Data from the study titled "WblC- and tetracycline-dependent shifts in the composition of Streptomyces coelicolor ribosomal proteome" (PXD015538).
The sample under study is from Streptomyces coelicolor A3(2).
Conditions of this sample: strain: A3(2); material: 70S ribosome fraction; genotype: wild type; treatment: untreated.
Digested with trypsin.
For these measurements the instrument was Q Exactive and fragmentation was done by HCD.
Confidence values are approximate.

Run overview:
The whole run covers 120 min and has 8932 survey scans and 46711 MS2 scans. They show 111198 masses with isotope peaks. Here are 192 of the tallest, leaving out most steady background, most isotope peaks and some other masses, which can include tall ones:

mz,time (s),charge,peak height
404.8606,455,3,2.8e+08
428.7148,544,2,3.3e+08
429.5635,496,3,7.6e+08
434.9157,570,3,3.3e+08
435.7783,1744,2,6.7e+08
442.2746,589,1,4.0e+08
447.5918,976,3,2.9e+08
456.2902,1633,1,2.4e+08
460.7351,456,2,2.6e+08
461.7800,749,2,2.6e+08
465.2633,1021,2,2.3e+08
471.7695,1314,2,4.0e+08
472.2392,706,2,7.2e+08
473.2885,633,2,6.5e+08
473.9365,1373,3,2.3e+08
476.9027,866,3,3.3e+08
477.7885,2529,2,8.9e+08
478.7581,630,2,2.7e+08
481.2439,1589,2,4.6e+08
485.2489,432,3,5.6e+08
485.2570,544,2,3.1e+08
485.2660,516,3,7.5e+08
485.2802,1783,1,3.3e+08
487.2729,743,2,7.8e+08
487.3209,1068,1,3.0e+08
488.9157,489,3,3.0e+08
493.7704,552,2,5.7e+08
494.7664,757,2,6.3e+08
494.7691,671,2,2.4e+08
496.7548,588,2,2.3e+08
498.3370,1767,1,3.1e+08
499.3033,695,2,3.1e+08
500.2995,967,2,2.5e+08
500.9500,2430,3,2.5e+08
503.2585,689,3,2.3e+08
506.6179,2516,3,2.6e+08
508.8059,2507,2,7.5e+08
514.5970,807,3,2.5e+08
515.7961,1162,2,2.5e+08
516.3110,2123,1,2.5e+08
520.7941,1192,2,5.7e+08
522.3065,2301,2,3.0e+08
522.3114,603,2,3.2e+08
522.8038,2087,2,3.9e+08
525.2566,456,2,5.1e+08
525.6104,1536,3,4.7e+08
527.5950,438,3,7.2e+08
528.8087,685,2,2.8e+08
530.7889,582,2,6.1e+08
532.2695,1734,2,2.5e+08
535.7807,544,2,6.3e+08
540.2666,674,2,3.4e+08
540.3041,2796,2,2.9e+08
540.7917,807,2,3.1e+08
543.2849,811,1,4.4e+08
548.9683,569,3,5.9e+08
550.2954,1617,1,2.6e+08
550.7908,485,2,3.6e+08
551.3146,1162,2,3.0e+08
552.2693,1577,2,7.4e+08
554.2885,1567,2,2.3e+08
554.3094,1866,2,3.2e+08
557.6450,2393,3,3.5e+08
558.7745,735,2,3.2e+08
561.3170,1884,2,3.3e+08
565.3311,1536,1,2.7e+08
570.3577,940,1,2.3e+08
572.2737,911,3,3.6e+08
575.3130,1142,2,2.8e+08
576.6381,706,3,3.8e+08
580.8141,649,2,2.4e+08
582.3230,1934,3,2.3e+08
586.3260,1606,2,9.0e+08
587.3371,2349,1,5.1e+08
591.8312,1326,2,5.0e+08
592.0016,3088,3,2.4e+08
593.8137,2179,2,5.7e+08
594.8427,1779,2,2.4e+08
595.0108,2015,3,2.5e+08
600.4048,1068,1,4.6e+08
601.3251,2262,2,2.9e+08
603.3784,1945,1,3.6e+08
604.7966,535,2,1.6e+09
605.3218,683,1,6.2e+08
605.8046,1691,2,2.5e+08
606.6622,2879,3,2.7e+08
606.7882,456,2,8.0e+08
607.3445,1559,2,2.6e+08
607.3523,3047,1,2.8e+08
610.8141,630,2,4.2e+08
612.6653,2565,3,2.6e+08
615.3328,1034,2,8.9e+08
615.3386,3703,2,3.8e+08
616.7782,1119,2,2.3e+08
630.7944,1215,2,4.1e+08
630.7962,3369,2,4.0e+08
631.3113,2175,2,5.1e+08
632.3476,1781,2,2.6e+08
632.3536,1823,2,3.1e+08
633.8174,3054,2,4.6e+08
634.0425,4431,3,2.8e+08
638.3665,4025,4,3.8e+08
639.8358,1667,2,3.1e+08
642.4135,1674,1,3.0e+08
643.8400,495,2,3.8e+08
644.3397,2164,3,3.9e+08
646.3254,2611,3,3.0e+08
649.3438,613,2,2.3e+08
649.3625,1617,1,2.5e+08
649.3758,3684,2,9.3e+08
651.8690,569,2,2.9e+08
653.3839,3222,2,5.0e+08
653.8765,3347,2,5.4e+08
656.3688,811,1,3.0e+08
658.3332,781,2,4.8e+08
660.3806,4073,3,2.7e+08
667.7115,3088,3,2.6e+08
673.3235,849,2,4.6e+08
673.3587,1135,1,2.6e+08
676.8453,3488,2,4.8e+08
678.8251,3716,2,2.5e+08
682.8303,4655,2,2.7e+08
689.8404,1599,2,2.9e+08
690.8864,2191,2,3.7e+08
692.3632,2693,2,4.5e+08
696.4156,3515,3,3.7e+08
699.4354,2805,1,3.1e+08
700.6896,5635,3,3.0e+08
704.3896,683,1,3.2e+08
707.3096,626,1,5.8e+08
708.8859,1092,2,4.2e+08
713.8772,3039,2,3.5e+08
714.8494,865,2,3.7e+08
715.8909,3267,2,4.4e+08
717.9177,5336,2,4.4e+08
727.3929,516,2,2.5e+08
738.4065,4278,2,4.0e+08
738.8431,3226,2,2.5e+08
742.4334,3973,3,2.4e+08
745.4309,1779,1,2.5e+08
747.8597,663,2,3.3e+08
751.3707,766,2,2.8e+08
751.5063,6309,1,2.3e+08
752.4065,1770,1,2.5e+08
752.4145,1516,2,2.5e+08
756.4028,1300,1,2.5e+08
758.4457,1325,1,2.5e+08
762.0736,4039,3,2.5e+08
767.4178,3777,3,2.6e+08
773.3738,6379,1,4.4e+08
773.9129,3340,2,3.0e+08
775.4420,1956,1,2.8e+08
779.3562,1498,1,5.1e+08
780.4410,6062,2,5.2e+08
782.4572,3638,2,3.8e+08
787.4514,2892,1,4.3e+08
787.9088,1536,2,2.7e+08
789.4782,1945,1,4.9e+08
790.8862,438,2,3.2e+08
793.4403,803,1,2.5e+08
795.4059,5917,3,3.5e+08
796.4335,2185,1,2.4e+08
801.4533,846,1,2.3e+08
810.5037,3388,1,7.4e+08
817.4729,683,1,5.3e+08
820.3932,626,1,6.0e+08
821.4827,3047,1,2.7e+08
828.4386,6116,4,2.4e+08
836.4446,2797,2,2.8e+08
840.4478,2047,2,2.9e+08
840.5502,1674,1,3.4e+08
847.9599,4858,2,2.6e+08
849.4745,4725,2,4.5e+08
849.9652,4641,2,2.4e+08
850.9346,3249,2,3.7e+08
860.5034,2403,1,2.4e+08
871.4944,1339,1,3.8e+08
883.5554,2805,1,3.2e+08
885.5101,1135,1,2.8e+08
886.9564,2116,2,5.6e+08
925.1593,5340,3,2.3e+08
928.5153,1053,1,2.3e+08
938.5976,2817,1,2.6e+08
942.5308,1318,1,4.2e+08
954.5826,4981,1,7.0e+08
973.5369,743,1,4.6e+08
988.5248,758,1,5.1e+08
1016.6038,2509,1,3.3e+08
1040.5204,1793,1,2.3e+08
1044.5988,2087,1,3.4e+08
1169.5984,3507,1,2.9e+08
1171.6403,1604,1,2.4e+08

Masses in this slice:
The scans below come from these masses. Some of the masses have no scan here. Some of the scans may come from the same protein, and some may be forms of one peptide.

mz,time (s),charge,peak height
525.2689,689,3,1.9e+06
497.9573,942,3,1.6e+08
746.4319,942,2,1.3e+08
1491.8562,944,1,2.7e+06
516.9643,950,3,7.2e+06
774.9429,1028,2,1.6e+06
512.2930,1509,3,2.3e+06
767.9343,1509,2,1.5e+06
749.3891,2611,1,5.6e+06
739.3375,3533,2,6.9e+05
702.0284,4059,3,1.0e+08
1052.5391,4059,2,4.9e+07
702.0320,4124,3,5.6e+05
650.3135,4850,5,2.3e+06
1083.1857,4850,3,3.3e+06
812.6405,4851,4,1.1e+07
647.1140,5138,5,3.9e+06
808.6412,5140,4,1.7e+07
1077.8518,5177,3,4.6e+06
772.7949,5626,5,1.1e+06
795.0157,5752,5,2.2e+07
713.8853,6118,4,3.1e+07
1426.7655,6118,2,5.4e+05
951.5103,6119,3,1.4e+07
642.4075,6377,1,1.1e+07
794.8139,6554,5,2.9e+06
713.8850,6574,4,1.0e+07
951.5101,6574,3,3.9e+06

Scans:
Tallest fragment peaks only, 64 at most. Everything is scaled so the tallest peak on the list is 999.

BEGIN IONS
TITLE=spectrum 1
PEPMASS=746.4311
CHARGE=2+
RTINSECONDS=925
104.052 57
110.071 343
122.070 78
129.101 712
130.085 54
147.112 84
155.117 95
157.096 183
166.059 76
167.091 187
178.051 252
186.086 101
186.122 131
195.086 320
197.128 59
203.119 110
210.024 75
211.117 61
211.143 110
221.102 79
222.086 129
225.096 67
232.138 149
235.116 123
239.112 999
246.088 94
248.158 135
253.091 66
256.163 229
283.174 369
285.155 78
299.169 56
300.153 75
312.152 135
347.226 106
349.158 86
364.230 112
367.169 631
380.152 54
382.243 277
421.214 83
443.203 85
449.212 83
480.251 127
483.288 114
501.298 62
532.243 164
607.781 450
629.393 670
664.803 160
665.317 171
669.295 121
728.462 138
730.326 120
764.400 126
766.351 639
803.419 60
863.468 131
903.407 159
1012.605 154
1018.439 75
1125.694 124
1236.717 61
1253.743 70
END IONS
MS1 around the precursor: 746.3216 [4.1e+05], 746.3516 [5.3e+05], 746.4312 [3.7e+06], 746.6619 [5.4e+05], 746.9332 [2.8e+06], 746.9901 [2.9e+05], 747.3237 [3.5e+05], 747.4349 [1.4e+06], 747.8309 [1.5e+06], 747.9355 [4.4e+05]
What it could be: {"THQIGQVVPGKVTK": "high"}
Labelled peaks:
147.112 y1
248.158 y2
347.226 y3
629.393 y6
728.462 y7
1012.605 y10
1125.694 y11
1253.743 y12
239.112 b2
367.169 b3
480.251 b4
764.400 b7
863.468 b8
129.101 y1-H2O
130.085 y1-NH3
1236.717 y12-NH3
221.102 b2-H2O
349.158 b3-H2O
211.117 a2
283.174 internal PGK
285.155 internal GQV
299.169 internal QIG
382.243 internal VPGK
483.288 internal PGKVT
110.071 H immonium

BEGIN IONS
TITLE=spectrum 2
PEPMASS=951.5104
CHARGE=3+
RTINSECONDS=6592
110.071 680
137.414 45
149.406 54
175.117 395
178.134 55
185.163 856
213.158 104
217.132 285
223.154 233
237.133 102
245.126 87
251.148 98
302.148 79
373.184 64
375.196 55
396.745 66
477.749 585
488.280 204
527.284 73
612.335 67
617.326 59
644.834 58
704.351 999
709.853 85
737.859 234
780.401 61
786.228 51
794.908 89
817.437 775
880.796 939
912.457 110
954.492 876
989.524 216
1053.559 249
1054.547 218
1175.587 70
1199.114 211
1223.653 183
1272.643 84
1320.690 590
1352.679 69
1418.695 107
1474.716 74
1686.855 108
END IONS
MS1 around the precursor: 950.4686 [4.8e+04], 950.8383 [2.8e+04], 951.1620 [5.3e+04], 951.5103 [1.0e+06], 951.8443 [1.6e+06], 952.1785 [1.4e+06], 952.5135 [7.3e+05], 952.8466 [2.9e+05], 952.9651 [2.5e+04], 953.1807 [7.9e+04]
What it could be: {"LVPFGAFVRVDEGIEGLVHISELAER": "fairly high"}
Labelled peaks:
175.117 y1
375.196 y3
488.280 y4
617.326 y5
704.351 y6
817.437 y7
954.492 y8
477.749 y8^2
1053.559 y9
527.284 y9^2
1223.653 y11
612.335 y11^2
1320.690 y24^2
880.796 y24^3
213.158 b2
1686.855 b16
185.163 a2
217.132 internal PF-CO
223.154 internal HI-CO
237.133 internal VH
245.126 internal PF
251.148 internal HI
302.148 internal PFG
373.184 internal PFGA
110.071 H immonium

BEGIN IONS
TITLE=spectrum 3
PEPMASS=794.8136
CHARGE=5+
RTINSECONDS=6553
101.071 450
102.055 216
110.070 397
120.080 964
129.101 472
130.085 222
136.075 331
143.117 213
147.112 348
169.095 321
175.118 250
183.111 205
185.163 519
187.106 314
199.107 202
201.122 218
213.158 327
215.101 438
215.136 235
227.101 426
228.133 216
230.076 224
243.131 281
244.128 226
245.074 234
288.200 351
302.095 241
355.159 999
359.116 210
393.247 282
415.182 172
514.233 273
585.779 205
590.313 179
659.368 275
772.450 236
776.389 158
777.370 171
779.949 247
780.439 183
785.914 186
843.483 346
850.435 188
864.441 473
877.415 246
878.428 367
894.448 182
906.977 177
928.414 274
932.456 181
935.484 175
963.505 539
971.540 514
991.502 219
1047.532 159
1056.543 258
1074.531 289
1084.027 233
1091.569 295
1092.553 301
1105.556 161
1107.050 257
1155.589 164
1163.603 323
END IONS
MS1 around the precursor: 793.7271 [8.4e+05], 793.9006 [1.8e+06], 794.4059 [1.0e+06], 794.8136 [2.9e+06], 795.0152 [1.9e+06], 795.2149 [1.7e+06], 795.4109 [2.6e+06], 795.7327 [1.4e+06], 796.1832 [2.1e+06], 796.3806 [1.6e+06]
What it could be: {"VDEGIEGLVHISELAERHVEIPEQVVQVNDEIFVK isolated at M+1": "low"}
Labelled peaks:
147.112 y1
393.247 y3
864.441 y7
963.505 y8
1091.569 y9
215.101 b2
1107.050 b20^2
1163.603 b21^2
129.101 y1-H2O
130.085 y1-NH3
1074.531 y9-NH3
894.448 b9-H2O
187.106 a2
302.095 internal DEG
355.159 internal PEQ
359.116 internal NDE
415.182 internal DEGI
101.071 Q immonium
102.055 E immonium
110.070 H immonium
120.080 F immonium

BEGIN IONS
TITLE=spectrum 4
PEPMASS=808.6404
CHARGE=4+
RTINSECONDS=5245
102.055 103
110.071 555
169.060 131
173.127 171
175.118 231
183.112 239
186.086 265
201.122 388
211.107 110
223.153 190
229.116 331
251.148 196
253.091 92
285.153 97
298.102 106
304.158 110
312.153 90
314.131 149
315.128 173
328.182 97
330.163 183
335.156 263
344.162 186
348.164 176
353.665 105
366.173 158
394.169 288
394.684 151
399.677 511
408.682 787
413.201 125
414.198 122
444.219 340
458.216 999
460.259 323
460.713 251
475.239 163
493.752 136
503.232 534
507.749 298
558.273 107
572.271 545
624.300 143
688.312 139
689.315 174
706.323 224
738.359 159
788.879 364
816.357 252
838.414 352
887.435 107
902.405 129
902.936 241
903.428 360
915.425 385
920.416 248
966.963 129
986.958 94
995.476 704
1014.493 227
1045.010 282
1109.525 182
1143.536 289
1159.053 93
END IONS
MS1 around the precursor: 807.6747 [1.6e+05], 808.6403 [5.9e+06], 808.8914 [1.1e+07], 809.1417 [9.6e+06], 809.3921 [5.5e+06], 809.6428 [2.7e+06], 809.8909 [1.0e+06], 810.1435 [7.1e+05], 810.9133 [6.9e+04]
What it could be: {"HIDHPSEVVEVGQEVTVEVLDVDMDRER": "high"}
Labelled peaks:
175.118 y1
304.158 y2
460.259 y3
706.323 y5
353.665 y5^2
920.416 y7
460.713 y7^2
624.300 y10^2
738.359 y12^2
788.879 y13^2
838.414 y14^2
902.936 y15^2
966.963 y16^2
995.476 y17^2
1045.010 y18^2
1109.525 y19^2
1159.053 y20^2
251.148 b2
366.173 b3
503.232 b4
344.162 b6^2
816.357 b7
408.682 b7^2
915.425 b8
458.216 b8^2
1014.493 b9
507.749 b9^2
1143.536 b10
572.271 b10^2
688.312 y5-H2O
902.405 y7-H2O
986.958 y17-NH3^2
348.164 b3-H2O
335.156 b6-H2O^2
399.677 b7-H2O^2
223.153 a2
475.239 a4
887.435 a8
173.127 internal VT-CO
183.112 internal VT-H2O
186.086 internal GQ
201.122 internal VT
229.116 internal ID
253.091 internal DH
285.153 internal VGQ
312.153 internal EVT-H2O
314.131 internal PSE
315.128 internal GQE
328.182 internal EVV
330.163 internal EVT
413.201 internal PSEV
414.198 internal EVGQ
102.055 E immonium
110.071 H immonium

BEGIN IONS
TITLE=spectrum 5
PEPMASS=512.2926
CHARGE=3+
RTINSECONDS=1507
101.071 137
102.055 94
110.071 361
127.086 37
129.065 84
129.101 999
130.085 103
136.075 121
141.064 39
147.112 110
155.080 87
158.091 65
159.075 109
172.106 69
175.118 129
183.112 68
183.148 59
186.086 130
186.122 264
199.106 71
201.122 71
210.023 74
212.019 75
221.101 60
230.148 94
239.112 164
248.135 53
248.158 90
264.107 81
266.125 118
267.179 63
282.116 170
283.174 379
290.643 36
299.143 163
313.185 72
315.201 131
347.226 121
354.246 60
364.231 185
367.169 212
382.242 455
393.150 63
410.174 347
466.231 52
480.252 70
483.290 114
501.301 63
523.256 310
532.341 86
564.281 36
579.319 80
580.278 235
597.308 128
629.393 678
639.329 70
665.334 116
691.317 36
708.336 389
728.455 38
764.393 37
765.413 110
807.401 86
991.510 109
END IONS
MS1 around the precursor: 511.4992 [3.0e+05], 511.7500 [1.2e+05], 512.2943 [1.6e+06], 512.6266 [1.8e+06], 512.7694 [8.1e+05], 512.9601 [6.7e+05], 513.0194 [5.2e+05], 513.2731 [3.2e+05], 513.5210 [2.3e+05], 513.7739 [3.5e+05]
Against scan 1, this peptide measures about 43.01 Da heavier. Recurring here: scan 1's y1, y2, y3, y6 and y7. Moved by the same mass: that scan's b2 to 282.116, b3 to 410.174, b4 to 523.256, b7 to 807.401.
What it could be: {"[+43.0058]-THQIGQVVPGKVTK": "fairly high"}
Labelled peaks:
147.112 y1
248.158 y2
347.226 y3
532.341 y5
629.393 y6
315.201 y6^2
728.455 y7
282.116 b2
410.174 b3
523.256 b4
580.278 b5
290.643 b5^2
708.336 b6
807.401 b7
129.101 y1-H2O
130.085 y1-NH3
230.148 y2-H2O
264.107 b2-H2O
393.150 b3-NH3
283.174 internal PGK
382.242 internal VPGK
483.290 internal PGKVT
101.071 Q immonium
110.071 H immonium

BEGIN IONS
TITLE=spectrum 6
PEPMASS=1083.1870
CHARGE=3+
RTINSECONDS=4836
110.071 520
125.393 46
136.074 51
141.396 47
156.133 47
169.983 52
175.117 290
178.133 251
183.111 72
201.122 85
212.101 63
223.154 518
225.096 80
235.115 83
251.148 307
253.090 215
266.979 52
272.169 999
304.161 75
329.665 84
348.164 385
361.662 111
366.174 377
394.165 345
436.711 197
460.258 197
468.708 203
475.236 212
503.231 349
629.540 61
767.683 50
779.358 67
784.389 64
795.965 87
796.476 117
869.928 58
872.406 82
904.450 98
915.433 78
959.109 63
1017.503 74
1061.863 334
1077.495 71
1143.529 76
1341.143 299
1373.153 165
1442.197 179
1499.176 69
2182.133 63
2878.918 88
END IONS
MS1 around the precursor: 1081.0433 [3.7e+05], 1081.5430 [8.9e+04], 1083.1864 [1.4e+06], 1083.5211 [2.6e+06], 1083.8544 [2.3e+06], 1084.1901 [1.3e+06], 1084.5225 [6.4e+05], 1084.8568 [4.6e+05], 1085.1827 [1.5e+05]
Against scan 4, this peptide measures about 16.01 Da heavier. The peaks in common include that scan's b2, b3, b4, b8, b10, y1, y2 and y3. Shifted by that mass, divided by the ion's charge: scan 4's y5^2 to 361.662, y7^2 to 468.708.
What it could be: {"HIDHPSEVVEVGQEVTVEVLDVDM[+15.9949]DRER": "fairly high"}
Labelled peaks:
175.117 y1
304.161 y2
460.258 y3
361.662 y5^2
468.708 y7^2
1373.153 y24^2
251.148 b2
366.174 b3
503.231 b4
915.433 b8
1143.529 b10
329.665 y5-CH4SO^2
436.711 y7-CH4SO^2
348.164 b3-H2O
223.154 a2
475.236 a4
1077.495 prec-NH3^3
183.111 internal VT-H2O
201.122 internal VT
225.096 internal DH-CO
235.115 internal HP
253.090 internal DH
110.071 H immonium

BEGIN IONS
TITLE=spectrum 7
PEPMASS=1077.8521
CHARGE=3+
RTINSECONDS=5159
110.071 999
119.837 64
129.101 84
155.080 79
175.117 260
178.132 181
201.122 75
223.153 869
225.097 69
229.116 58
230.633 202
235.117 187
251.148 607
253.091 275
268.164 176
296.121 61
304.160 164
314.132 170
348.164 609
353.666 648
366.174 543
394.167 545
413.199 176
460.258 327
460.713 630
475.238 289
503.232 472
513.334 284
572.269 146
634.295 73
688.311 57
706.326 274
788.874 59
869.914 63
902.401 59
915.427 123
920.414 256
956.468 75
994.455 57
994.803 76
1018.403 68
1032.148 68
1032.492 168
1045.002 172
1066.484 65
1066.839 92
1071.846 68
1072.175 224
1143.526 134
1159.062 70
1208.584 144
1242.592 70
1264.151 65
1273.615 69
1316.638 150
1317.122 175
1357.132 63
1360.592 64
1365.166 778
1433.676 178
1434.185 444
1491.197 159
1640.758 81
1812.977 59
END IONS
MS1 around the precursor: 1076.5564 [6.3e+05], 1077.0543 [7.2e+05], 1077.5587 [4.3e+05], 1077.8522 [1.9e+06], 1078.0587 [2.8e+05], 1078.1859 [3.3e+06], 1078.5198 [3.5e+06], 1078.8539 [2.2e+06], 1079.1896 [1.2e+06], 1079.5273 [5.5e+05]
Same neutral mass as scan 4, in a different charge state. Recurring here: that scan's y3, y5, y5^2, y7, y7^2, y13^2, y18^2 and y20^2.
What it could be: {"HIDHPSEVVEVGQEVTVEVLDVDMDRER": "high"}
Labelled peaks:
175.117 y1
304.160 y2
460.258 y3
230.633 y3^2
706.326 y5
353.666 y5^2
920.414 y7
460.713 y7^2
788.874 y13^2
1045.002 y18^2
1159.062 y20^2
1208.584 y21^2
1316.638 y23^2
1365.166 y24^2
1433.676 y25^2
1491.197 y26^2
251.148 b2
366.174 b3
503.232 b4
915.427 b8
1143.526 b10
572.269 b10^2
1242.592 b11
688.311 y5-H2O
902.401 y7-H2O
1018.403 y8-NH3
348.164 b3-H2O
869.914 b16-H2O^2
223.153 a2
475.238 a4
1071.846 prec-H2O^3
1072.175 prec-NH3^3
201.122 internal VT
225.097 internal DH-CO
229.116 internal ID
235.117 internal HP
253.091 internal DH
296.121 internal PSE-H2O
314.132 internal PSE
413.199 internal PSEV
110.071 H immonium
1434.185 y25^2+i

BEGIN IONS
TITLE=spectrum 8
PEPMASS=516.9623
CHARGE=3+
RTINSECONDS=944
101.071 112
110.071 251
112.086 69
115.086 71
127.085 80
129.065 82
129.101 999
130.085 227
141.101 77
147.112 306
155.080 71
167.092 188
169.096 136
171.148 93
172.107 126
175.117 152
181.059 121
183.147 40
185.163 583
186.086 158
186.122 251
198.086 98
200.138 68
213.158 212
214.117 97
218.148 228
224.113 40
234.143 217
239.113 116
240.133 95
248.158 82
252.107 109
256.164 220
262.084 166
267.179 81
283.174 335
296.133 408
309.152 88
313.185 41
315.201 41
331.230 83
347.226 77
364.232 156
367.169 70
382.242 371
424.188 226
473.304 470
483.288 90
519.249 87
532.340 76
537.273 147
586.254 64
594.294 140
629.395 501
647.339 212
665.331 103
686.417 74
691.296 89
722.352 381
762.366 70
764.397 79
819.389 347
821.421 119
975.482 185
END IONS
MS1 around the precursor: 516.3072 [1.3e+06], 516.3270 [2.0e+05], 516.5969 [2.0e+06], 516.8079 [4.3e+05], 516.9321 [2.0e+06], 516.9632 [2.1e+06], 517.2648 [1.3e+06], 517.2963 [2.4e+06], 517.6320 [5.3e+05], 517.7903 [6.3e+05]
What it could be: {"TH[+57.0215]QIGQVVPGKVTK": "very low", "[+57.0215]-THQIGQVVPGKVTK": "very low"}
Labelled peaks (best match):
147.112 y1
248.158 y2
347.226 y3
532.340 y5
629.395 y6
315.201 y6^2
296.133 b2
424.188 b3
537.273 b4
594.294 b5
722.352 b6
821.421 b7
129.101 y1-H2O
130.085 y1-NH3
283.174 internal PGK
382.242 internal VPGK
483.288 internal PGKVT
101.071 Q immonium
110.071 H immonium

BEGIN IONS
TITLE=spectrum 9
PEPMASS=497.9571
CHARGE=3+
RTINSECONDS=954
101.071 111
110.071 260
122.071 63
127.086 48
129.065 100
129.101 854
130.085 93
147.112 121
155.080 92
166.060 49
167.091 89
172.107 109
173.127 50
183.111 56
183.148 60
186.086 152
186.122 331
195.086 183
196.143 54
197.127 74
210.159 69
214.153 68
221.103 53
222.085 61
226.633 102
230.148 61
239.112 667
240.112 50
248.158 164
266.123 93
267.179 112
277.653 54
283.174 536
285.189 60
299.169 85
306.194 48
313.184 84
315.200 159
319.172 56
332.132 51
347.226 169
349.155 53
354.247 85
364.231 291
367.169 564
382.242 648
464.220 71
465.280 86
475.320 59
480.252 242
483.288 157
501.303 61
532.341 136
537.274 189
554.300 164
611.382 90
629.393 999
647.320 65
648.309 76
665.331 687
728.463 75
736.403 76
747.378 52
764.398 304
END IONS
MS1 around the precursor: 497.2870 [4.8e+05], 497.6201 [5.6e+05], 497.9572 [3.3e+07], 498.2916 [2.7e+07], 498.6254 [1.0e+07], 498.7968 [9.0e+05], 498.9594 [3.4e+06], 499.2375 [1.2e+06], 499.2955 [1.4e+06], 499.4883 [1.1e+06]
Same neutral mass as scan 1, in a different charge state and at about the same time. The peaks in common include that scan's b3, b4, b7, y1, y2, y3, y6 and y7.
What it could be: {"THQIGQVVPGKVTK": "high"}
Labelled peaks:
147.112 y1
248.158 y2
347.226 y3
475.320 y4
532.341 y5
629.393 y6
315.200 y6^2
728.463 y7
239.112 b2
367.169 b3
480.252 b4
537.274 b5
665.331 b6
764.398 b7
129.101 y1-H2O
130.085 y1-NH3
230.148 y2-H2O
611.382 y6-H2O
306.194 y6-H2O^2
221.103 b2-H2O
349.155 b3-H2O
647.320 b6-H2O
648.309 b6-NH3
747.378 b7-NH3
736.403 a7
127.086 internal PG-CO
155.080 internal PG
186.086 internal GQ
186.122 internal GK
197.127 internal VP
266.123 internal HQ
283.174 internal PGK
285.189 internal GKV
299.169 internal QIG
382.242 internal VPGK
483.288 internal PGKVT
101.071 Q immonium
110.071 H immonium

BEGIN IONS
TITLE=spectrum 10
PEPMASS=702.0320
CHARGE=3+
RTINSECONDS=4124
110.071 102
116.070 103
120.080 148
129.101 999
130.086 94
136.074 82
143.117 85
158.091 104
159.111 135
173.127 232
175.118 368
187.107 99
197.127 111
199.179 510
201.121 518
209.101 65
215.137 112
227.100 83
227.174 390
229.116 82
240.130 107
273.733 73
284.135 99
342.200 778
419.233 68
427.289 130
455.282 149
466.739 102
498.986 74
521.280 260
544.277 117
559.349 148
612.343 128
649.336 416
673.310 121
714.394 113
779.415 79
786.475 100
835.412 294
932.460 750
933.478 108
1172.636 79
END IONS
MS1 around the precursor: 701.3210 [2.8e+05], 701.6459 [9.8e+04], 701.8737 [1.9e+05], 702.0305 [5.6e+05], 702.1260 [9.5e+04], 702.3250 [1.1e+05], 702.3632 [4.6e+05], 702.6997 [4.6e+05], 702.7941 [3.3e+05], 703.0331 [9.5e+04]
What it could be: {"VSLSLKATQEDPWQQFAR": "fairly high"}
Labelled peaks:
175.118 y1
521.280 y4
649.336 y5
835.412 y6
932.460 y7
466.739 y7^2
187.107 b2
158.091 y1-NH3
159.111 a2
120.080 F immonium

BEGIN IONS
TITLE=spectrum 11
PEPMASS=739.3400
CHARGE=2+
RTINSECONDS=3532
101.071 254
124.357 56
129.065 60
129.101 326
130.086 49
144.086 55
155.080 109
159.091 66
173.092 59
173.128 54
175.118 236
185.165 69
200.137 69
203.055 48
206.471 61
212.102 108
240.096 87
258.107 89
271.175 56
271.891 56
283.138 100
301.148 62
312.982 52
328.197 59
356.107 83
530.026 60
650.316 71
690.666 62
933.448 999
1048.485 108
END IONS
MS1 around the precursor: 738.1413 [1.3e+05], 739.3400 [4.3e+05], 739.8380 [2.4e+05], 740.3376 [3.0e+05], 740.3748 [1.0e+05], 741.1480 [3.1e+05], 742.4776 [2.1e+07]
What it could be: {"ATQEDPWQ[+0.9840]QFAR": "low", "ATQEDPWQQ[+0.9840]FAR": "low"}
Labelled peaks (best match):
175.118 y1
650.316 y5
933.448 y7
1048.485 y8
173.092 b2
301.148 b3
155.080 b2-H2O
283.138 b3-H2O
240.096 internal QE-H2O
258.107 internal QE
101.071 Q immonium
159.091 W immonium

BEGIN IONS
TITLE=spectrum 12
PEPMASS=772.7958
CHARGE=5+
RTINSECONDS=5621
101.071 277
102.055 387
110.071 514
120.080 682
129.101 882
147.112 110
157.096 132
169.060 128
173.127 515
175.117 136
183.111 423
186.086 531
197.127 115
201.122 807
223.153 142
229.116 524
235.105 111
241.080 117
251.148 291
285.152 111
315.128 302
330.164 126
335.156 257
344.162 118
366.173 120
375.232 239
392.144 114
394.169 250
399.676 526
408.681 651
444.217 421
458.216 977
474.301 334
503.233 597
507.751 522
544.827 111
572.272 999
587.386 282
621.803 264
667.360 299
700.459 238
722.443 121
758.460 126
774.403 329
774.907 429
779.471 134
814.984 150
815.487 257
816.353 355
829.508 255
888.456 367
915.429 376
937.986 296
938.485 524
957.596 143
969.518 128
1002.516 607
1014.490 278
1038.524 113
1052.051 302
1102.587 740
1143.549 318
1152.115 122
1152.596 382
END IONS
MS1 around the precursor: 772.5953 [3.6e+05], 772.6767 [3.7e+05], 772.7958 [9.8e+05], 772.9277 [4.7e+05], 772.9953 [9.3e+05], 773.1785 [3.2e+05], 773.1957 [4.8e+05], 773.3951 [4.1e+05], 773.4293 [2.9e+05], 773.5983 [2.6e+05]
What it could be: {"HIDHPSEVVEVGQEVTVEVLDVDMDRERVSLSLK isolated at M+1": "high"}
Labelled peaks:
147.112 y1
667.360 y11^2
774.403 y13^2
888.456 y15^2
937.986 y16^2
1002.516 y17^2
1052.051 y18^2
1102.587 y19^2
1152.115 y20^2
251.148 b2
366.173 b3
503.233 b4
344.162 b6^2
816.353 b7
408.681 b7^2
915.429 b8
458.216 b8^2
1014.490 b9
507.751 b9^2
1143.549 b10
572.272 b10^2
621.803 b11^2
129.101 y1-H2O
335.156 b6-H2O^2
399.676 b7-H2O^2
223.153 a2
157.096 internal VG
173.127 internal VT-CO
183.111 internal VT-H2O
186.086 internal GQ
201.122 internal VT
229.116 internal ID
285.152 internal VGQ
315.128 internal GQE
330.164 internal EVT
101.071 Q immonium
102.055 E immonium
110.071 H immonium
774.907 y13^2+i
938.485 y16^2+i

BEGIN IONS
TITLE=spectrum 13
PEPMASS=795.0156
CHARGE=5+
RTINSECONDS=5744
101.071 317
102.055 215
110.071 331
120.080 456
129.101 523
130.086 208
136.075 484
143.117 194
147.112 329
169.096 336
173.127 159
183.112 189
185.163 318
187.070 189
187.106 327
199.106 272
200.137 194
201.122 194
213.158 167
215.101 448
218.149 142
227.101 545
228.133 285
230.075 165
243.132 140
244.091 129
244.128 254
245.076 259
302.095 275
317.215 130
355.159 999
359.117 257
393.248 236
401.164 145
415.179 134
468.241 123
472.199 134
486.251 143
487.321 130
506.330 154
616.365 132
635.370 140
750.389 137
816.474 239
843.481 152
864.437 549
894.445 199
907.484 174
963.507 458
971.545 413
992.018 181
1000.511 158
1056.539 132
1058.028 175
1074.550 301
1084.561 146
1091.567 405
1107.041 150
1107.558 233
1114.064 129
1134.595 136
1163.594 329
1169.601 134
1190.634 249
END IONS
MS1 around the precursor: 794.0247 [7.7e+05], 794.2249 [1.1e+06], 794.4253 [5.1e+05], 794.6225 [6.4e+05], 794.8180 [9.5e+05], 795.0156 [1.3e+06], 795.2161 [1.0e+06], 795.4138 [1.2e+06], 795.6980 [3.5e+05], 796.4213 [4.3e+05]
What it could be: {"VDEGIEGLVHISELAERHVEIPEQVVQVNDEIFVK isolated at M+2": "fairly high"}
Labelled peaks:
147.112 y1
393.248 y3
506.330 y4
635.370 y5
864.437 y7
963.507 y8
1091.567 y9
1190.634 y10
215.101 b2
401.164 b4
1163.594 b21^2
129.101 y1-H2O
130.086 y1-NH3
894.445 b9-H2O
187.106 a2
302.095 internal DEG
355.159 internal PEQ
359.117 internal NDE
415.179 internal DEGI
468.241 internal IPEQ
472.199 internal NDEI
101.071 Q immonium
102.055 E immonium
110.071 H immonium
120.080 F immonium

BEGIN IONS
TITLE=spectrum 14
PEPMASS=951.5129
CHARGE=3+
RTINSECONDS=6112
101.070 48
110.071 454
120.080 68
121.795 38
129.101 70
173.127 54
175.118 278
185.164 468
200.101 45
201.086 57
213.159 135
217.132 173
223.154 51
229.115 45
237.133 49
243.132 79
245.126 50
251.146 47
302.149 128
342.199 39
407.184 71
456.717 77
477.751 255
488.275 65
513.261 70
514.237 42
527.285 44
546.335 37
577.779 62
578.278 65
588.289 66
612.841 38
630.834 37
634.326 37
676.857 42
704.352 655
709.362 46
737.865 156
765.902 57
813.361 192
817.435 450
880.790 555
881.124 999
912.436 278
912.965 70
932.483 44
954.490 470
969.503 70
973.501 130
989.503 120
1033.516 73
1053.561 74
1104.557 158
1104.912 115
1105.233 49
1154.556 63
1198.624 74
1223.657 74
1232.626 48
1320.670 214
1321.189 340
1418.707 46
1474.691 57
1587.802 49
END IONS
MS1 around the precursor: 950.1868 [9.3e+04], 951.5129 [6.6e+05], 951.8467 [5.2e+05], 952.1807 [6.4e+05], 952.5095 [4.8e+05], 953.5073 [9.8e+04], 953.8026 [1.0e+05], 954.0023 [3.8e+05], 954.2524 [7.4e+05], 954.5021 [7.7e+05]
Same precursor as scan 2, but 8 min earlier. Shared peaks include scan 2's y7, y8, y8^2, y9, y9^2, y11, y24^2 and y24^3.
What it could be: {"LVPFGAFVRVDEGIEGLVHISELAER": "fairly high"}
Labelled peaks:
175.118 y1
488.275 y4
704.352 y6
817.435 y7
954.490 y8
477.751 y8^2
1053.561 y9
527.285 y9^2
1223.657 y11
676.857 y12^2
1198.624 y22^2
1320.670 y24^2
880.790 y24^3
213.159 b2
185.164 a2
201.086 internal AE
217.132 internal PF-CO
237.133 internal VH
243.132 internal IE
245.126 internal PF
302.149 internal PFG
110.071 H immonium
120.080 F immonium
881.124 y24^3+i

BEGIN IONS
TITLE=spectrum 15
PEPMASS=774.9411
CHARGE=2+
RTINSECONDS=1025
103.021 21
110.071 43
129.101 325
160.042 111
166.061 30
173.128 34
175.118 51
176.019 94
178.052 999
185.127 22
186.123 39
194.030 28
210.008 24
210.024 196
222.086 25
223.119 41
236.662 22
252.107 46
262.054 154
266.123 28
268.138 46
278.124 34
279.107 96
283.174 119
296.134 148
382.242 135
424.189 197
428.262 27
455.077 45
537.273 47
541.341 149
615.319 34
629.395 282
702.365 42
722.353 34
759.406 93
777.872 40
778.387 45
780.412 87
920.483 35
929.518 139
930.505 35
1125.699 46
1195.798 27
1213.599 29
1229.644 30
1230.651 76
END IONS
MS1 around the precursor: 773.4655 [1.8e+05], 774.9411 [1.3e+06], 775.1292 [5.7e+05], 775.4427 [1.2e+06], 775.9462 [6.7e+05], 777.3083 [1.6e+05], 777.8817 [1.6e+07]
What it could be: {"[+57.0215]-THQIGQVVPGKVTK": "very low", "TH[+57.0215]QIGQVVPGKVTK": "very low"}
Labelled peaks (best match):
629.395 y6
1125.699 y11
296.134 b2
424.189 b3
537.273 b4
722.353 b6
920.483 b8
129.101 y1-H2O
278.124 b2-H2O
268.138 a2
283.174 internal PGK
382.242 internal VPGK
110.071 H immonium

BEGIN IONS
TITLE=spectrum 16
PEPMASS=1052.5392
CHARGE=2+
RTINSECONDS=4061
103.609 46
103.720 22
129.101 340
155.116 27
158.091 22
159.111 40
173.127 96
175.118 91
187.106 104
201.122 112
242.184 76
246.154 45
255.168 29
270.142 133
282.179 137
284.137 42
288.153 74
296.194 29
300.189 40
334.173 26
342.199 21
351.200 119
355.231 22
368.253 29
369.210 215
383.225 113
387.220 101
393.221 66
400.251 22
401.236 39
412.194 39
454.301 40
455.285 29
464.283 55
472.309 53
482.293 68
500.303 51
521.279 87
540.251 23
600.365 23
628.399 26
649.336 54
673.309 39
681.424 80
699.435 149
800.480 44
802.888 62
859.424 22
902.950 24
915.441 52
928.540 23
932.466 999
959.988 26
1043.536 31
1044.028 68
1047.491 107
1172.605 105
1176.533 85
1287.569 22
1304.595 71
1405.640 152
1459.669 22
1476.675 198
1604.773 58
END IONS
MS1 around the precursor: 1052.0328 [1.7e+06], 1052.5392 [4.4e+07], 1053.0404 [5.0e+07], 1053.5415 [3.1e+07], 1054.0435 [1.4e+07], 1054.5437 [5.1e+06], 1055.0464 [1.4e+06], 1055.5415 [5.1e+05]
Same neutral mass as scan 10, in a different charge state. The peaks in common include that scan's b2, y1, y4, y5 and y7.
What it could be: {"VSLSLKATQEDPWQQFAR": "high"}
Labelled peaks:
175.118 y1
246.154 y2
393.221 y3
521.279 y4
649.336 y5
932.466 y7
1047.491 y8
1176.533 y9
1304.595 y10
1405.640 y11
1476.675 y12
1604.773 y13
802.888 y13^2
859.424 y14^2
902.950 y15^2
187.106 b2
300.189 b3
387.220 b4
500.303 b5
628.399 b6
699.435 b7
800.480 b8
928.540 b9
1172.605 b11
158.091 y1-NH3
915.441 y7-NH3
1287.569 y10-NH3
282.179 b3-H2O
369.210 b4-H2O
482.293 b5-H2O
681.424 b7-H2O
159.111 a2
472.309 a5
1043.536 prec-H2O^2
1044.028 prec-NH3^2
173.127 internal SL-CO
201.122 internal SL
242.184 internal LK
270.142 internal SLS-H2O
284.137 internal PW
288.153 internal SLS
400.251 internal SLKA
401.236 internal SLSL
412.194 internal PWQ
540.251 internal PWQQ

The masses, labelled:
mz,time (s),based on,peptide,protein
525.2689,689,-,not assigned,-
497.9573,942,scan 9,THQIGQVVPGKVTK,rpsA
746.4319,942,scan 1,THQIGQVVPGKVTK,rpsA
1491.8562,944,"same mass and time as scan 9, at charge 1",THQIGQVVPGKVTK,rpsA
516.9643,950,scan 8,TH[+57.0215]QIGQVVPGKVTK (only a guess),"rpsA, if the peptide is right"
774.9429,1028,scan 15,[+57.0215]-THQIGQVVPGKVTK (only a guess),"rpsA, if the peptide is right"
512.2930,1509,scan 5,[+43.0058]-THQIGQVVPGKVTK,rpsA
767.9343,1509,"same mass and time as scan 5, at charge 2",[+43.0058]-THQIGQVVPGKVTK,rpsA
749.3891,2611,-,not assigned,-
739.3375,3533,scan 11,ATQEDPWQ[+0.9840]QFAR (site uncertain),rpsA
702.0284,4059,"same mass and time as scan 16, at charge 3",VSLSLKATQEDPWQQFAR,rpsA
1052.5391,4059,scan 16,VSLSLKATQEDPWQQFAR,rpsA
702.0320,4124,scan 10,VSLSLKATQEDPWQQFAR,rpsA
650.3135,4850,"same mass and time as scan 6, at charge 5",HIDHPSEVVEVGQEVTVEVLDVDM[+15.9949]DRER,rpsA
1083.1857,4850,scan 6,HIDHPSEVVEVGQEVTVEVLDVDM[+15.9949]DRER,rpsA
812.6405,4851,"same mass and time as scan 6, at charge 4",HIDHPSEVVEVGQEVTVEVLDVDM[+15.9949]DRER,rpsA
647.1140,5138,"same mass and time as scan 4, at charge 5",HIDHPSEVVEVGQEVTVEVLDVDMDRER,rpsA
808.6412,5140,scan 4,HIDHPSEVVEVGQEVTVEVLDVDMDRER,rpsA
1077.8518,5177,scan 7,HIDHPSEVVEVGQEVTVEVLDVDMDRER,rpsA
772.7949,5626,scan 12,HIDHPSEVVEVGQEVTVEVLDVDMDRERVSLSLK isolated at M+1,rpsA
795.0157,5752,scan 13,VDEGIEGLVHISELAERHVEIPEQVVQVNDEIFVK isolated at M+2,rpsA
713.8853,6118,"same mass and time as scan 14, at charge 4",LVPFGAFVRVDEGIEGLVHISELAER,rpsA
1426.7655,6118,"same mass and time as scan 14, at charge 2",LVPFGAFVRVDEGIEGLVHISELAER,rpsA
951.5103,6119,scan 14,LVPFGAFVRVDEGIEGLVHISELAER,rpsA
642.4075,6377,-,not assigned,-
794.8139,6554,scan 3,VDEGIEGLVHISELAERHVEIPEQVVQVNDEIFVK isolated at M+1 (uncertain),"rpsA, if the peptide is right"
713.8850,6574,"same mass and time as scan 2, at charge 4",LVPFGAFVRVDEGIEGLVHISELAER,rpsA
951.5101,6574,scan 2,LVPFGAFVRVDEGIEGLVHISELAER,rpsA

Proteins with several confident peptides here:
- Scans 1, 2, 4, 5, 6, 7, 9, 10, 11, 12, 13, 14 and 16: 7 peptides of Small ribosomal subunit protein bS1 (rpsA, Q9S2K5). These scans cover residues 247-350 of its 502 residues. Scans 3, 8 and 15 may belong here too.